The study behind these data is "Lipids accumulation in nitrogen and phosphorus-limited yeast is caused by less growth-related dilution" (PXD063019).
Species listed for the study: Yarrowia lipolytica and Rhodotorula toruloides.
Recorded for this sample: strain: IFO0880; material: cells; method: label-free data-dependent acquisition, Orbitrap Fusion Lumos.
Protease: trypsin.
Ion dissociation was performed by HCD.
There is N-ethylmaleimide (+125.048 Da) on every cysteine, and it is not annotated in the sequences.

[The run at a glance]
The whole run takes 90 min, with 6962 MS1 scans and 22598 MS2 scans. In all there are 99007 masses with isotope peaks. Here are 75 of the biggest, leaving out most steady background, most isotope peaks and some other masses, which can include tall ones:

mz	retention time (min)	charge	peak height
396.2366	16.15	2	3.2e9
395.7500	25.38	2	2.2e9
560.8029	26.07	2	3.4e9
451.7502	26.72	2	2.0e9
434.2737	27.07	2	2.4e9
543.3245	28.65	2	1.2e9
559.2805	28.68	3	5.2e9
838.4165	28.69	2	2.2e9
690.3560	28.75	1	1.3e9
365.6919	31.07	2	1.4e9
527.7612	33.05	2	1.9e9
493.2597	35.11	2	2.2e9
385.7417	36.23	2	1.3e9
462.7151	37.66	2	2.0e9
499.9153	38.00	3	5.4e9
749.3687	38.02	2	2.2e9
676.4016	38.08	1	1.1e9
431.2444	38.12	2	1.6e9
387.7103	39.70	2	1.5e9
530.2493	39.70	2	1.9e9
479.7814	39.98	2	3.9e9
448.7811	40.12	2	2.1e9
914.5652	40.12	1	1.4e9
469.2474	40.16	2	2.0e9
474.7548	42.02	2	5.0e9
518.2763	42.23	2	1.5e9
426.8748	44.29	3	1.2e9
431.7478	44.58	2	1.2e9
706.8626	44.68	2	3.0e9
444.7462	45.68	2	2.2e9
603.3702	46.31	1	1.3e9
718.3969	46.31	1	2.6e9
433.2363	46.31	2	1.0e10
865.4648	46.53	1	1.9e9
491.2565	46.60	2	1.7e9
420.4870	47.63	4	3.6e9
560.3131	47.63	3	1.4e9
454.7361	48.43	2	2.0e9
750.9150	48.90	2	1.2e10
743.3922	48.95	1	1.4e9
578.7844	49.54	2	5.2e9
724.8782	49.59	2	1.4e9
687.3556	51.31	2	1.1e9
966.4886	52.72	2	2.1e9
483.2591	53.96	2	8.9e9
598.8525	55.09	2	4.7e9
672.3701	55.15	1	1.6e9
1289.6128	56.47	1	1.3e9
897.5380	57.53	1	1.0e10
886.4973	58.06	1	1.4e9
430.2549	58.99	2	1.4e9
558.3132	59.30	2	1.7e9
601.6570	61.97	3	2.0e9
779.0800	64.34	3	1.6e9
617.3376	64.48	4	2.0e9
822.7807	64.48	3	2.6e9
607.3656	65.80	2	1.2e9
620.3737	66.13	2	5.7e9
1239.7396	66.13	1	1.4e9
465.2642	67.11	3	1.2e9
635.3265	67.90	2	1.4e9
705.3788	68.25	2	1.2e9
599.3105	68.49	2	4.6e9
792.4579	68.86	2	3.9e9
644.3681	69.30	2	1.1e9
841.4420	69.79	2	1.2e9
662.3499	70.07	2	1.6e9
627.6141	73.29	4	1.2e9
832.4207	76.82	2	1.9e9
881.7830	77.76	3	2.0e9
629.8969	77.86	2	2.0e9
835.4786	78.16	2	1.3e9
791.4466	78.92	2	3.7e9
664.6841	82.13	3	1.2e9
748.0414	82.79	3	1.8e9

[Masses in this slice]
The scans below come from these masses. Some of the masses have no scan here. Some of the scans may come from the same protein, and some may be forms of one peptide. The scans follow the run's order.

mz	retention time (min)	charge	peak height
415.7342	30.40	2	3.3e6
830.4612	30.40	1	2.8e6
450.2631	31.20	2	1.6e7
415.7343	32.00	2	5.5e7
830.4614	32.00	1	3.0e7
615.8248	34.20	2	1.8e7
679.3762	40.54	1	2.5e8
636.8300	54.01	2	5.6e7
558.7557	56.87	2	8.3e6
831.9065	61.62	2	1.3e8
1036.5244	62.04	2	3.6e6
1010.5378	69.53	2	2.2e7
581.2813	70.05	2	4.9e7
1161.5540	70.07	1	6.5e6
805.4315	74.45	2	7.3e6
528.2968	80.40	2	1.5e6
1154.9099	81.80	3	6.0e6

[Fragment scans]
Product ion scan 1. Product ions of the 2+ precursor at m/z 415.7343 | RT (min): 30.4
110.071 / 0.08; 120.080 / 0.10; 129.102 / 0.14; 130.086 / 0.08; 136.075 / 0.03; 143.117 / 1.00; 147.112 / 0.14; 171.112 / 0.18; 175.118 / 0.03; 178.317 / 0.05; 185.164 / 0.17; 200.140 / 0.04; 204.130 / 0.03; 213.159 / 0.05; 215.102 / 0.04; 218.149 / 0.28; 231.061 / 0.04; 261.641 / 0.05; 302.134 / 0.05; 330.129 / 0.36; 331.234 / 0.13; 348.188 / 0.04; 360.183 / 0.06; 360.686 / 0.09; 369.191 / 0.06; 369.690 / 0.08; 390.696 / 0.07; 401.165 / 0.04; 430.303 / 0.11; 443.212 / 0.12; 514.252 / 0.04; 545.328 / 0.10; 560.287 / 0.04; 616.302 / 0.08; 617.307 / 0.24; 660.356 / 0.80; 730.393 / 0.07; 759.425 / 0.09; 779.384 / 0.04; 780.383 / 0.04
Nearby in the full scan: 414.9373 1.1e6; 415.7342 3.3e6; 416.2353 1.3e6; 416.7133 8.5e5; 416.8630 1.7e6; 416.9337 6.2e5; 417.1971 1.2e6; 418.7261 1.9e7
Identified fragments:
- 129.102: y1-H2O
- 130.086: y1-NH3
- 143.117: a2
- 147.112: y1
- 171.112: b2
- 185.164: int(VI-CO)
- 200.140: y2-H2O
- 213.159: int(VI)
- 215.102: int(VD)
- 218.149: y2
- 231.061: int(DD)
- 330.129: int(VDD)
- 331.234: y3
- 401.165: b4
- 430.303: y4
- 443.212: int(DDVI)
- 545.328: y5
- 660.356: y6
- 759.425: y7
Proposed sequence: AVDDVIAK
Certainty: very strong, 99%

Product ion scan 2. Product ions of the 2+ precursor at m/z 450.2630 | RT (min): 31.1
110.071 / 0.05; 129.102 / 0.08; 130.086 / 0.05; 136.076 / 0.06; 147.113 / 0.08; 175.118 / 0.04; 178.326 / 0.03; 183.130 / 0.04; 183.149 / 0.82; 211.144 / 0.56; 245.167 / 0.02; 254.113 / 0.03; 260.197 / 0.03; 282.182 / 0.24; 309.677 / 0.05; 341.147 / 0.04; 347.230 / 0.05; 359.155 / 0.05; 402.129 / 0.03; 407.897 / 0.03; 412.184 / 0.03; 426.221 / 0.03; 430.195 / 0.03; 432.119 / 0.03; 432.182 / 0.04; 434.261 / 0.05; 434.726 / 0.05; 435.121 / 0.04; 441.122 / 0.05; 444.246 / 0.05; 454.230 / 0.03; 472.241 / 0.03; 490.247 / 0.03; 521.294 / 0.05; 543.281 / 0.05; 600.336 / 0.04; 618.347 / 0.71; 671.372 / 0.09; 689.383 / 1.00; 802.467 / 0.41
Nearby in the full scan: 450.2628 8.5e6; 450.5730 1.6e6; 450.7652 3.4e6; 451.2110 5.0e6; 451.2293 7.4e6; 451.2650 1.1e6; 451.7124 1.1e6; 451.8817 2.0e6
Identified fragments: no assignments
Proposed sequence: no peptide assigned

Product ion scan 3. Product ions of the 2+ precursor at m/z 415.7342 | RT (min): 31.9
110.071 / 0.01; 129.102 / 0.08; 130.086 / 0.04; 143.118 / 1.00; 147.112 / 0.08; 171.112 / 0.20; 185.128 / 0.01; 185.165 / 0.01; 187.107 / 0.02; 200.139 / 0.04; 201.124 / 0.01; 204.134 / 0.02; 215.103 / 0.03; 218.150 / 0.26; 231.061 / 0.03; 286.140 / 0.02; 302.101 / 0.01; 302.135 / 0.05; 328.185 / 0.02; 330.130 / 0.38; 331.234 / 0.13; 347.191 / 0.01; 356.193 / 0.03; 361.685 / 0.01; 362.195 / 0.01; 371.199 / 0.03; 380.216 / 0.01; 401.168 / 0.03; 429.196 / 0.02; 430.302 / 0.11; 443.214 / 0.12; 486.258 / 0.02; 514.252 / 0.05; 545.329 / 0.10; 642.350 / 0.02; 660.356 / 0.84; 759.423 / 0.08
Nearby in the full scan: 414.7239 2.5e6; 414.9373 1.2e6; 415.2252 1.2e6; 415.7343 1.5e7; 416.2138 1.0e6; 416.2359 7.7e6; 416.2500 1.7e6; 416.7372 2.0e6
Same precursor as scan 1, but 2 min later. Recurring here: that scan's b4, y1, y2, y3, y4, y5, y6 and y7.
Identified fragments:
- 129.102: y1-H2O
- 130.086: y1-NH3
- 143.118: a2
- 147.112: y1
- 171.112: b2
- 185.128: int(IA)
- 187.107: int(VD-CO)
- 200.139: y2-H2O
- 201.124: y2-NH3
- 215.103: int(VD)
- 218.150: y2
- 231.061: int(DD)
- 286.140: b3
- 328.185: int(DVI)
- 330.130: int(VDD)
- 331.234: y3
- 380.216: y7 2+
- 401.168: b4
- 429.196: int(VDDV)
- 430.302: y4
- 443.214: int(DDVI)
- 545.329: y5
- 642.350: y6-H2O
- 660.356: y6
- 759.423: y7
Proposed sequence: AVDDVIAK
Certainty: very strong, 99%

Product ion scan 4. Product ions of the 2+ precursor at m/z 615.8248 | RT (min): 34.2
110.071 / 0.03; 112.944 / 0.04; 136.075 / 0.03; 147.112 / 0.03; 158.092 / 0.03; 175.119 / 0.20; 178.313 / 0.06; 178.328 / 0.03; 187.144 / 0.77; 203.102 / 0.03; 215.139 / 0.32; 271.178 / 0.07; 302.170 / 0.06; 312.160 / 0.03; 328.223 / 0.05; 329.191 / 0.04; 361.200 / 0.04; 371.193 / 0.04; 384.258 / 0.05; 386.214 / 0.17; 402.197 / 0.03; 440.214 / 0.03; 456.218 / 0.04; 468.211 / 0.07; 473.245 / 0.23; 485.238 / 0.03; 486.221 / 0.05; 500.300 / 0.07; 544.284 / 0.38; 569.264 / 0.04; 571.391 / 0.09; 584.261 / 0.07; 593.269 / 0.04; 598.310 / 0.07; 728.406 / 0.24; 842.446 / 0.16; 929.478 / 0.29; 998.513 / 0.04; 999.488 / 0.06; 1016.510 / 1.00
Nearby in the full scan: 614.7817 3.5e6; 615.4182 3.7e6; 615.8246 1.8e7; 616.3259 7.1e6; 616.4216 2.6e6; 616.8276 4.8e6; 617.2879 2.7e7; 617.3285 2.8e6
Identified fragments:
- 158.092: y1-NH3
- 175.119: y1
- 187.144: a2
- 215.139: b2
- 302.170: b3
- 329.191: y3
- 371.193: b4-H2O
- 386.214: y4
- 402.197: int(LSSN)
- 456.218: y5-NH3
- 473.245: y5
- 485.238: b5-H2O
- 486.221: b5-NH3
- 544.284: y6
- 728.406: y8
- 842.446: y9
- 929.478: y10
- 999.488: y11-NH3
- 1016.510: y11
Proposed sequence: TLSSNLAASGPGR
Certainty: very strong, 99%

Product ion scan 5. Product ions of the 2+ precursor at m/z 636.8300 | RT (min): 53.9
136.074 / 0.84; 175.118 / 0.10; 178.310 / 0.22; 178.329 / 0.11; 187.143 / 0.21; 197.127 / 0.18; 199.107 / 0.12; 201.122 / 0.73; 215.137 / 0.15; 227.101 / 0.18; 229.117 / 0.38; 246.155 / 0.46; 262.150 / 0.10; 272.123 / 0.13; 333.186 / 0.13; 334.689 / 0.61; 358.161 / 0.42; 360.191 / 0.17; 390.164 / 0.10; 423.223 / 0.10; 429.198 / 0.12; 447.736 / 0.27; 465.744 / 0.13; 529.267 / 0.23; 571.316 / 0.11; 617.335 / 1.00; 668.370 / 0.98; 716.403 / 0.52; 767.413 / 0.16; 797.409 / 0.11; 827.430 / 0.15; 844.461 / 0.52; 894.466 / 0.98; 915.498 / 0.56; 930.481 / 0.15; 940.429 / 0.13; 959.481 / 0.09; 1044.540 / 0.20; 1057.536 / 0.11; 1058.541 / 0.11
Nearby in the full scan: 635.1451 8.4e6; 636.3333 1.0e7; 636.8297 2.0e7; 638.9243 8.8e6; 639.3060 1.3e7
Identified fragments:
- 175.118: y1
- 201.122: a2
- 229.117: b2
- 262.150: y2
- 333.186: y3
- 358.161: b3
- 429.198: b4
- 617.335: y6
- 716.403: y7
- 827.430: y8-NH3
- 844.461: y8
- 915.498: y9
- 1044.540: y10
Proposed sequence: DLEAQVGNLASR
Certainty: very strong, 99%
Probably mixed in: LTYPEPPIDAR (2+, m/z 636.33): b2 215.137, y2 246.155, y5 571.316, y6 668.370, y7 797.409, y8 894.466

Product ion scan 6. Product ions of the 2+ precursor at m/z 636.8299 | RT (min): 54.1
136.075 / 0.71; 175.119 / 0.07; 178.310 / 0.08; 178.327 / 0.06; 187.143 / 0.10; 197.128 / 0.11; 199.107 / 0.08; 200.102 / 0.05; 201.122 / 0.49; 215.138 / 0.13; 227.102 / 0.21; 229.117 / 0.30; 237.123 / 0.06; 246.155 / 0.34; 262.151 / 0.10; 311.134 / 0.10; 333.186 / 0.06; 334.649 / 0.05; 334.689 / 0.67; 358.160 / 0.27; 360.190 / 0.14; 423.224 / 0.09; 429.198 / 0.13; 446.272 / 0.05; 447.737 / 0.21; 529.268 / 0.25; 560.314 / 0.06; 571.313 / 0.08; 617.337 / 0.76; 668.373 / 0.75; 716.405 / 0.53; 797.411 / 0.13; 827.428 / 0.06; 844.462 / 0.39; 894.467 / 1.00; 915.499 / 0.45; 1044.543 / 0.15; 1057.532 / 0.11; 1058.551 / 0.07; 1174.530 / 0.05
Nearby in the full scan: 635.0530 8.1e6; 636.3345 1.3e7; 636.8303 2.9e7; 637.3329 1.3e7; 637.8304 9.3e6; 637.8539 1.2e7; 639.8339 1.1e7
The same precursor as scan 5 and at about the same time. Recurring here: scan 5's y1, y2, y3, y6, y7, y8, y9 and y10.
Identified fragments:
- 175.119: y1
- 200.102: int(AQ)
- 201.122: a2
- 229.117: b2
- 262.151: y2
- 333.186: y3
- 358.160: b3
- 429.198: b4
- 446.272: y4
- 560.314: y5
- 617.337: y6
- 716.405: y7
- 827.428: y8-NH3
- 844.462: y8
- 915.499: y9
- 1044.543: y10
Proposed sequence: DLEAQVGNLASR
Certainty: very strong, 99%
Probably mixed in: LTYPEPPIDAR (2+, m/z 636.33): b2 215.138, y2 246.155, y6 668.373, y7 797.411, y8 894.467, y9 1057.532

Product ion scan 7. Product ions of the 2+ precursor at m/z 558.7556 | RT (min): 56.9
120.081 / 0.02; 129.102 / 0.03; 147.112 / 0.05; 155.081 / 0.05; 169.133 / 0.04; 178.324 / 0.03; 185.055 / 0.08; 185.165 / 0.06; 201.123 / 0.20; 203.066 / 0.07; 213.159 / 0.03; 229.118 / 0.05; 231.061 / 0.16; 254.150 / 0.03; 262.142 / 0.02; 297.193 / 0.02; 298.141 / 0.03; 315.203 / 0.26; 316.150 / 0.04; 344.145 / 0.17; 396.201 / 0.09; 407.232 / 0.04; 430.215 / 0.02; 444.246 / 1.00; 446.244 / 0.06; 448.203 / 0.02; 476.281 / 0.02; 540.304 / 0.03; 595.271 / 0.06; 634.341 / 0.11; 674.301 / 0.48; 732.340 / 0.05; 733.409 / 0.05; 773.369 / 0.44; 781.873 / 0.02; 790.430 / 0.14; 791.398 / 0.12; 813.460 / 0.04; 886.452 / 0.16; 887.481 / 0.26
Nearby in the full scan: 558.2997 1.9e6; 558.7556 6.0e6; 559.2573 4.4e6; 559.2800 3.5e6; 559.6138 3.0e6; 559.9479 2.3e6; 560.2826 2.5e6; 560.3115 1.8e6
Identified fragments:
- 129.102: y1-H2O
- 147.112: y1
- 185.165: int(LV-CO)
- 201.123: y2-NH3
- 203.066: a2
- 213.159: int(LV)
- 231.061: b2
- 297.193: y3-H2O
- 315.203: y3
- 316.150: a3
- 344.145: b3
- 446.244: y4
- 674.301: y5
- 773.369: y6
- 886.452: y7
Proposed sequence: DDLVCMPAK
Certainty: very strong, 99%
Probably mixed in: DLPGVSALSEK (2+, m/z 558.30): b2 229.118, y6 634.341, y7 733.409, y8 790.430, y9 887.481

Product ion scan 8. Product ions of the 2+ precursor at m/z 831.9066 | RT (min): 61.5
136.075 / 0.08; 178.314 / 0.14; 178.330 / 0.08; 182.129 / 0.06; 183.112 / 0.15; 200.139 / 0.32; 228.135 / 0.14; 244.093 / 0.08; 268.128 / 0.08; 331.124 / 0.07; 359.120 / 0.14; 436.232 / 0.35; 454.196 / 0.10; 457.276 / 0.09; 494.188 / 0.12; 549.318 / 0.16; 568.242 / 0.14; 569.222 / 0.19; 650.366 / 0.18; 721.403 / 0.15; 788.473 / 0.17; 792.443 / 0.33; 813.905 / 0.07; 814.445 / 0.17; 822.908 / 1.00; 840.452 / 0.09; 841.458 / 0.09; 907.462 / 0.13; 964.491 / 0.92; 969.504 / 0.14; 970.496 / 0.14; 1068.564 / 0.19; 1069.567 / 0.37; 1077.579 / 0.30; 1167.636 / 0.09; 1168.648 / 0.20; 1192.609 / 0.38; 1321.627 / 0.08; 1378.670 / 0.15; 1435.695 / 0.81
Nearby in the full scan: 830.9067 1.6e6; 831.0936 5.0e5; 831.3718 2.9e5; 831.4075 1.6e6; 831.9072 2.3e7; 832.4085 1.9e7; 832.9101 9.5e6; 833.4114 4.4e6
Identified fragments:
- 200.139: a2
- 228.135: b2
- 244.093: int(GGE)
- 268.128: b3-NH3
- 359.120: int(GGED)
- 436.232: y4
- 454.196: b5-NH3
- 549.318: y5
- 568.242: b6-H2O
- 569.222: b6-NH3
- 650.366: y6
- 721.403: y7
- 792.443: y8
- 822.908: p-H2O 2+
- 907.462: y9
- 964.491: y10
- 1077.579: y11
- 1192.609: y12
- 1321.627: y13
- 1378.670: y14
- 1435.695: y15
Proposed sequence: QVGGEDLGDAATIGFGR
Certainty: very strong, 99%
Probably mixed in: SGADYVVESTGVFTTK (2+, m/z 830.91): b5 494.188, y8 840.452, y10 1068.564, y11 1167.636

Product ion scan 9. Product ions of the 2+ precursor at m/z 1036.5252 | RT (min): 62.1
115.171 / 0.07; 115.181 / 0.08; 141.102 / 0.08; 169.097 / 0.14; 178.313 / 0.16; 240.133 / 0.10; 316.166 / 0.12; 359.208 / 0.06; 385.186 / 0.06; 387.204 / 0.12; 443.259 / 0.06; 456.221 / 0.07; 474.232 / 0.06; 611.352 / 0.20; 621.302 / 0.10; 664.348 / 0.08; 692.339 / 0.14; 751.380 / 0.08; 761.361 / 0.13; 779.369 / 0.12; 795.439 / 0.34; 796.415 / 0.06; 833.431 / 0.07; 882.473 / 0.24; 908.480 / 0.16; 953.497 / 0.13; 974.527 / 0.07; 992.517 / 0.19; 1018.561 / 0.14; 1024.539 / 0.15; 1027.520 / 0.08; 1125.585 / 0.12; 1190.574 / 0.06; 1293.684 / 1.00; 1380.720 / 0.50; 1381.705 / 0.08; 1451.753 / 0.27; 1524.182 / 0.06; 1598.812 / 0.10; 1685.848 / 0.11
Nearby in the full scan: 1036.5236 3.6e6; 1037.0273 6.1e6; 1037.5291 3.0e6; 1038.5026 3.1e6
Identified fragments:
- 141.102: a2
- 169.097: b2
- 240.133: b3
- 316.166: int(PAF)
- 359.208: a4
- 387.204: b4
- 443.259: y5
- 456.221: b5-H2O
- 474.232: b5
- 611.352: y7
- 621.302: b6
- 664.348: a7
- 692.339: b7
- 751.380: a8
- 761.361: b8-H2O
- 779.369: b8
- 795.439: y9
- 882.473: y10
- 953.497: y11
- 1024.539: y12
- 1027.520: p-H2O 2+
- 1125.585: y13
- 1190.574: b13
- 1293.684: y15
- 1380.720: y16
- 1451.753: y17
- 1598.812: y18
- 1685.848: y19
Proposed sequence: APAFSFASPATAASPSPAGPAAK
Certainty: very strong, 99%

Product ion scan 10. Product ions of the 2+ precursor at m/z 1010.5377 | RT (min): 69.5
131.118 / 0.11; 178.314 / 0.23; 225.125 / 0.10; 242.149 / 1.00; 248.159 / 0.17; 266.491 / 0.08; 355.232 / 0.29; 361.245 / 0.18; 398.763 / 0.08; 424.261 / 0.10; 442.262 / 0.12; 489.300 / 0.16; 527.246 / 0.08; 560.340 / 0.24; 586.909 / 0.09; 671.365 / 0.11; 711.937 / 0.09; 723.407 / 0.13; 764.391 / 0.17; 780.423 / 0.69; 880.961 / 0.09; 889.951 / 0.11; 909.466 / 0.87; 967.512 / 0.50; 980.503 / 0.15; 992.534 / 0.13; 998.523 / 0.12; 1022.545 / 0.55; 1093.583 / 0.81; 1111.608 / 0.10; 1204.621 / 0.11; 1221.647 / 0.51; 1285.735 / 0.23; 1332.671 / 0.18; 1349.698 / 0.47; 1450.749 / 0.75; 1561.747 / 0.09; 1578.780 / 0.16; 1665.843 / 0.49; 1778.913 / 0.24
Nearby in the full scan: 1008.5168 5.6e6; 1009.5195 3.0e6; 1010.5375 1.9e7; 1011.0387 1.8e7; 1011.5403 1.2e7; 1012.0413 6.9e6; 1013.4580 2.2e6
Identified fragments:
- 225.125: b2-NH3
- 242.149: b2
- 248.159: y2
- 355.232: b3
- 361.245: y3
- 442.262: b4
- 489.300: y4
- 560.340: y5
- 671.365: b6
- 723.407: y6
- 780.423: y7
- 880.961: y16-H2O 2+
- 889.951: y16 2+
- 909.466: y8
- 980.503: b9-H2O
- 998.523: b9
- 1022.545: y9
- 1093.583: y10
- 1111.608: b10
- 1204.621: y11-NH3
- 1221.647: y11
- 1332.671: y12-NH3
- 1349.698: y12
- 1450.749: y13
- 1665.843: y15
- 1778.913: y16
Proposed sequence: LQLSQTQQAIEGYAQLTK
Certainty: very strong, 99%

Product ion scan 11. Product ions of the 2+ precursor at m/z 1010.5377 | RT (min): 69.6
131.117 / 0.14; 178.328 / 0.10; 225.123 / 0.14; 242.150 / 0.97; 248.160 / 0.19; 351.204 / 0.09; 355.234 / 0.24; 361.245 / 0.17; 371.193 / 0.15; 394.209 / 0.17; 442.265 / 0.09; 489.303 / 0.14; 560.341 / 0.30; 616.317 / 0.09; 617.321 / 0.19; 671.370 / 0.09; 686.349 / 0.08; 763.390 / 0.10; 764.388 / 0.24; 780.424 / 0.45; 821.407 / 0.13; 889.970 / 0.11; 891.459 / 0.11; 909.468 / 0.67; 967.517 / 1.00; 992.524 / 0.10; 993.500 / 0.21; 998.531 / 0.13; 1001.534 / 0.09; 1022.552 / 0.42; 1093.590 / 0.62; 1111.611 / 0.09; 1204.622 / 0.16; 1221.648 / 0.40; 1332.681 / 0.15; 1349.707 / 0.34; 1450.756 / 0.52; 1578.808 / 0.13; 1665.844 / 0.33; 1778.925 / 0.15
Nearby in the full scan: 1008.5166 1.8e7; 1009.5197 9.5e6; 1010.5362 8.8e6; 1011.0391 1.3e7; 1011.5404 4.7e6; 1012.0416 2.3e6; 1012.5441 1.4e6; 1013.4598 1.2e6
The same precursor as scan 10 and at about the same time. Shared peaks include scan 10's y9, y10, y11, y12, y13, y15, y16 and y16 2+.
Identified fragments:
- 225.123: b2-NH3
- 242.150: b2
- 248.160: y2
- 355.234: b3
- 361.245: y3
- 371.193: int(AIEG)
- 442.265: b4
- 489.303: y4
- 560.341: y5
- 671.370: b6
- 780.424: y7
- 889.970: y16 2+
- 891.459: y8-H2O
- 909.468: y8
- 998.531: b9
- 1001.534: p-H2O 2+
- 1022.552: y9
- 1093.590: y10
- 1111.611: b10
- 1204.622: y11-NH3
- 1221.648: y11
- 1332.681: y12-NH3
- 1349.707: y12
- 1450.756: y13
- 1578.808: y14
- 1665.844: y15
- 1778.925: y16
Proposed sequence: LQLSQTQQAIEGYAQLTK
Certainty: very strong, 99%

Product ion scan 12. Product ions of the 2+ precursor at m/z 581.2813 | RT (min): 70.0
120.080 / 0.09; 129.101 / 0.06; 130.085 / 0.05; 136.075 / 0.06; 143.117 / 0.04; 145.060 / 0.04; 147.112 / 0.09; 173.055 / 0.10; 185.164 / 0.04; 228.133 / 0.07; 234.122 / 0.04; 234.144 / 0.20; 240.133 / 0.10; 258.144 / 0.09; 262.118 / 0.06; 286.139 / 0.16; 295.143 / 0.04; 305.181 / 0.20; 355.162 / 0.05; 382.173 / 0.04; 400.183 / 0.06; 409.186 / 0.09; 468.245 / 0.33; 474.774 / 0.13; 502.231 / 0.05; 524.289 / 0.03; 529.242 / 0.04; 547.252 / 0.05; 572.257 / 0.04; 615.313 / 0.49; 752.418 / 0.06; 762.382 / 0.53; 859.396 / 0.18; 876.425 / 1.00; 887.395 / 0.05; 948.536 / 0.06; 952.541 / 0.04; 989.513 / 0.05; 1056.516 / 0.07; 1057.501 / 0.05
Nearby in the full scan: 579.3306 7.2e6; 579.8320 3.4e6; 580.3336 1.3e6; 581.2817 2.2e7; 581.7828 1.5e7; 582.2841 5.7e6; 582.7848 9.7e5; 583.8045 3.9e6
Identified fragments:
- 120.080: immonium F
- 129.101: y1-H2O
- 130.085: y1-NH3
- 136.075: immonium Y
- 145.060: a2
- 147.112: y1
- 173.055: b2
- 228.133: int(LN)
- 234.122: int(NF-CO)
- 234.144: y2
- 258.144: a3
- 262.118: int(NF)
- 286.139: b3
- 295.143: int(FF)
- 305.181: y3
- 382.173: b4-H2O
- 400.183: b4
- 409.186: int(NFF)
- 468.245: y4
- 529.242: b5-H2O
- 547.252: b5
- 615.313: y5
- 762.382: y6
- 859.396: y7-NH3
- 876.425: y7
- 989.513: y8
Proposed sequence: DGLNFFYASK
Certainty: very strong, 99%

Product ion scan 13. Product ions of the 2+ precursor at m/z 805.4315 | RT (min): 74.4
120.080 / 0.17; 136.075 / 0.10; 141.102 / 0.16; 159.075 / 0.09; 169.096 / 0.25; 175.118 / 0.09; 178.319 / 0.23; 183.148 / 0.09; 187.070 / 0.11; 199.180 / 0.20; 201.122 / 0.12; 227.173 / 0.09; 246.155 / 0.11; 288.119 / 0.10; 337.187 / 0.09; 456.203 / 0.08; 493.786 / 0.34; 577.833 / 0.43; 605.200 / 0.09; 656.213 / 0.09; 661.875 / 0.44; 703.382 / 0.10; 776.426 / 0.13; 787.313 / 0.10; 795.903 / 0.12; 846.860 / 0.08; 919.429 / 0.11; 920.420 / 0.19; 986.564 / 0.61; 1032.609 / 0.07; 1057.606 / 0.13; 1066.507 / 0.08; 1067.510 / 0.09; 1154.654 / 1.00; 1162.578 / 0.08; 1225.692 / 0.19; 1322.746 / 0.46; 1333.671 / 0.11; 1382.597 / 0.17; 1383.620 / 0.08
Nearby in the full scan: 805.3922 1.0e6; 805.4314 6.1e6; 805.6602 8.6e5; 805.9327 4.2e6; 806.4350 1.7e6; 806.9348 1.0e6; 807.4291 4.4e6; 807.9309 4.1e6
Identified fragments:
- 120.080: immonium F
- 141.102: int(PA-CO)
- 159.075: a2
- 169.096: int(PA)
- 187.070: b2
- 201.122: y2-NH3
- 288.119: b3
- 337.187: int(PAPA)
- 456.203: b5
- 493.786: y10 2+
- 577.833: y12 2+
- 661.875: y14 2+
- 776.426: y8
- 986.564: y10
- 1057.606: y11
- 1154.654: y12
- 1225.692: y13
- 1322.746: y14
Proposed sequence: DATPAPAPLFGGLSPAK
Certainty: strong, 90%

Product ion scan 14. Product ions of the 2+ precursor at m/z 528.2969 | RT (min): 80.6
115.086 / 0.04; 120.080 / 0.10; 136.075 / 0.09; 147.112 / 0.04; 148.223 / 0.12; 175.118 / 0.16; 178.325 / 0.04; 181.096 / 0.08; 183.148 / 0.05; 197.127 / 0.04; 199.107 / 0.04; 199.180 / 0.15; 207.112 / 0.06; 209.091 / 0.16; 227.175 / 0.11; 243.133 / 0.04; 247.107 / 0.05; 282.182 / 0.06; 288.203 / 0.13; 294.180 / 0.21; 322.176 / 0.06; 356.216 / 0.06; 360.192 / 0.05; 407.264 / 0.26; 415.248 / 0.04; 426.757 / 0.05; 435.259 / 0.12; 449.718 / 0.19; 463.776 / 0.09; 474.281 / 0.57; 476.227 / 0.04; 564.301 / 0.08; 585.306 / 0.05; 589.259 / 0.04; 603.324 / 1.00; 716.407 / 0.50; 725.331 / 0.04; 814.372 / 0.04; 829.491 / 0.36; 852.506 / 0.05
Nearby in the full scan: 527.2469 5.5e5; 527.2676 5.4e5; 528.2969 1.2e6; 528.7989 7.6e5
Identified fragments:
- 175.118: y1
- 199.107: a2
- 199.180: int(LL-CO)
- 209.091: b2-H2O
- 227.175: int(LL)
- 243.133: int(LE)
- 288.203: y2
- 322.176: b3-H2O
- 356.216: int(LLE)
- 415.248: y6 2+
- 435.259: b4-H2O
- 463.776: y7 2+
- 474.281: y3
- 564.301: b5-H2O
- 603.324: y4
- 716.407: y5
- 829.491: y6
Proposed sequence: EPLLEWLR
Certainty: very strong, 99%

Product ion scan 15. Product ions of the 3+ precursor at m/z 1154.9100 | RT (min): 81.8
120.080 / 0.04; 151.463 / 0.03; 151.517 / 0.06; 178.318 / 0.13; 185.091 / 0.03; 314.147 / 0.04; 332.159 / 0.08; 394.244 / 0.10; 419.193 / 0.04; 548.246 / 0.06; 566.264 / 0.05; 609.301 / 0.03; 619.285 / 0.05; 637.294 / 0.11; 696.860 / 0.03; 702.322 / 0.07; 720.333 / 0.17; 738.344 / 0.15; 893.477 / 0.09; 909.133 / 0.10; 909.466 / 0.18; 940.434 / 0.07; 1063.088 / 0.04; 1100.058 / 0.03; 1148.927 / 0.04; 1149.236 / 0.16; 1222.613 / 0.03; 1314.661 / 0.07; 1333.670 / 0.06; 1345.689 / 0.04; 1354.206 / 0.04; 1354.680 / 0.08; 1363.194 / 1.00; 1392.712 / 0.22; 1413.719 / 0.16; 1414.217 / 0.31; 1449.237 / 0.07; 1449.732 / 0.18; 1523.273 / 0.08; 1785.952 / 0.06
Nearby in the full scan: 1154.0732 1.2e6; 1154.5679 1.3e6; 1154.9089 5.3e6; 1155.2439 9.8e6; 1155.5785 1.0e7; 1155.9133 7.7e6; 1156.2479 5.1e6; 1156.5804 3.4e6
Identified fragments:
- 120.080: immonium F
- 185.091: b2
- 314.147: b3-H2O
- 332.159: b3
- 394.244: int(PPAK)
- 419.193: b4
- 548.246: b5-H2O
- 566.264: b5
- 609.301: a6
- 619.285: b6-H2O
- 637.294: b6
- 696.860: y13 2+
- 720.333: b7-H2O
- 738.344: b7
- 893.477: y17 2+
- 1100.058: y22 2+
- 1149.236: p-NH3 3+
- 1222.613: y25 2+
- 1314.661: y27 2+
- 1354.206: y28-H2O 2+
- 1354.680: b28-H2O 2+
- 1363.194: y28 2+
- 1392.712: y13
- 1413.719: y29 2+
- 1414.217: y29 2+ isotope
- 1449.237: y30 2+
- 1449.732: y30 2+ isotope
- 1785.952: y17
Proposed sequence: SPFSFATPPSASSPASSAPPAKPPSFLNFASSTPK
Certainty: strong, 90%

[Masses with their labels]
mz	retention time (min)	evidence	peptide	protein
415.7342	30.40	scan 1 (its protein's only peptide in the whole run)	AVDDVIAK	60s ribosomal protein l31 (A0A2T0A6E2) (rests on one peptide)
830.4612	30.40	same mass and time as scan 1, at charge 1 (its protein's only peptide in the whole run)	AVDDVIAK	60s ribosomal protein l31 (A0A2T0A6E2) (rests on one peptide)
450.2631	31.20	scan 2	no label	-
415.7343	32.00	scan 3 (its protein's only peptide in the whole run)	AVDDVIAK	60s ribosomal protein l31 (A0A2T0A6E2) (rests on one peptide)
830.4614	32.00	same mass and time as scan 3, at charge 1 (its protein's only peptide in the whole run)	AVDDVIAK	60s ribosomal protein l31 (A0A2T0A6E2) (rests on one peptide)
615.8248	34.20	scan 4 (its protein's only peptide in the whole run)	TLSSNLAASGPGR	RNA-binding protein VTS1 (A0A0K3CSR7) (rests on one peptide)
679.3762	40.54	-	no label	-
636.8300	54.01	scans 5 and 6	DLEAQVGNLASR	Probable methionine--tRNA ligase, mitochondrial (A0A0K3CHM2)
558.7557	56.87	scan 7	DDLVCMPAK	60S ribosomal export protein NMD3 (A0A0K3C5W7)
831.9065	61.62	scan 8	QVGGEDLGDAATIGFGR	60S ribosomal export protein NMD3 (A0A0K3C5W7)
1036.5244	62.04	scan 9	APAFSFASPATAASPSPAGPAAK	BY PROTMAP: gi|472581160|gb|EMS18909.1| nuclear pore complex protein Nup214 [Rhodosporidium toruloides NP11] gi|647402806|emb|CDR49007.1| RHTO0S22e01134g1_1 [Rhodosporidium toruloides] (A0A0K3CN15)
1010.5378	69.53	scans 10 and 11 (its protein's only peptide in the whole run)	LQLSQTQQAIEGYAQLTK	DUF3835 domain-containing protein (A0A0K3CF43) (rests on one peptide)
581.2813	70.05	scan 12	DGLNFFYASK	60S ribosomal export protein NMD3 (A0A0K3C5W7)
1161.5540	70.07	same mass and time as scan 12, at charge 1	DGLNFFYASK	60S ribosomal export protein NMD3 (A0A0K3C5W7)
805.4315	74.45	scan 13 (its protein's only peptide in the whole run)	DATPAPAPLFGGLSPAK	Uncharacterized protein (A0A0K3CDJ5) (rests on one peptide)
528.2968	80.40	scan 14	EPLLEWLR	Probable methionine--tRNA ligase, mitochondrial (A0A0K3CHM2)
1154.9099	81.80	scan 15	SPFSFATPPSASSPASSAPPAKPPSFLNFASSTPK	BY PROTMAP: gi|472581160|gb|EMS18909.1| nuclear pore complex protein Nup214 [Rhodosporidium toruloides NP11] gi|647402806|emb|CDR49007.1| RHTO0S22e01134g1_1 [Rhodosporidium toruloides] (A0A0K3CN15)

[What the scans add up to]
- Scans 5, 6 and 14: 2 peptides of Probable methionine--tRNA ligase, mitochondrial (FGENESH: predicted gene_7.383, A0A0K3CHM2). These scans cover residues 218-225 and 406-417 of its 578 residues.
- Scans 7, 8 and 12: 3 peptides of 60S ribosomal export protein NMD3 (FGENESH: predicted gene_2.119, A0A0K3C5W7). These scans cover residues 194-203, 253-261 and 426-442 of its 535 residues.
- Scans 9 and 15: 2 peptides of BY PROTMAP: gi|472581160|gb|EMS18909.1| nuclear pore complex protein Nup214 [Rhodosporidium toruloides NP11] gi|647402806|emb|CDR49007.1| RHTO0S22e01134g1_1 [Rhodosporidium toruloides] (FGENESH: predicted gene_15.166, A0A0K3CN15). These scans cover residues 1260-1317 of its 2160 residues.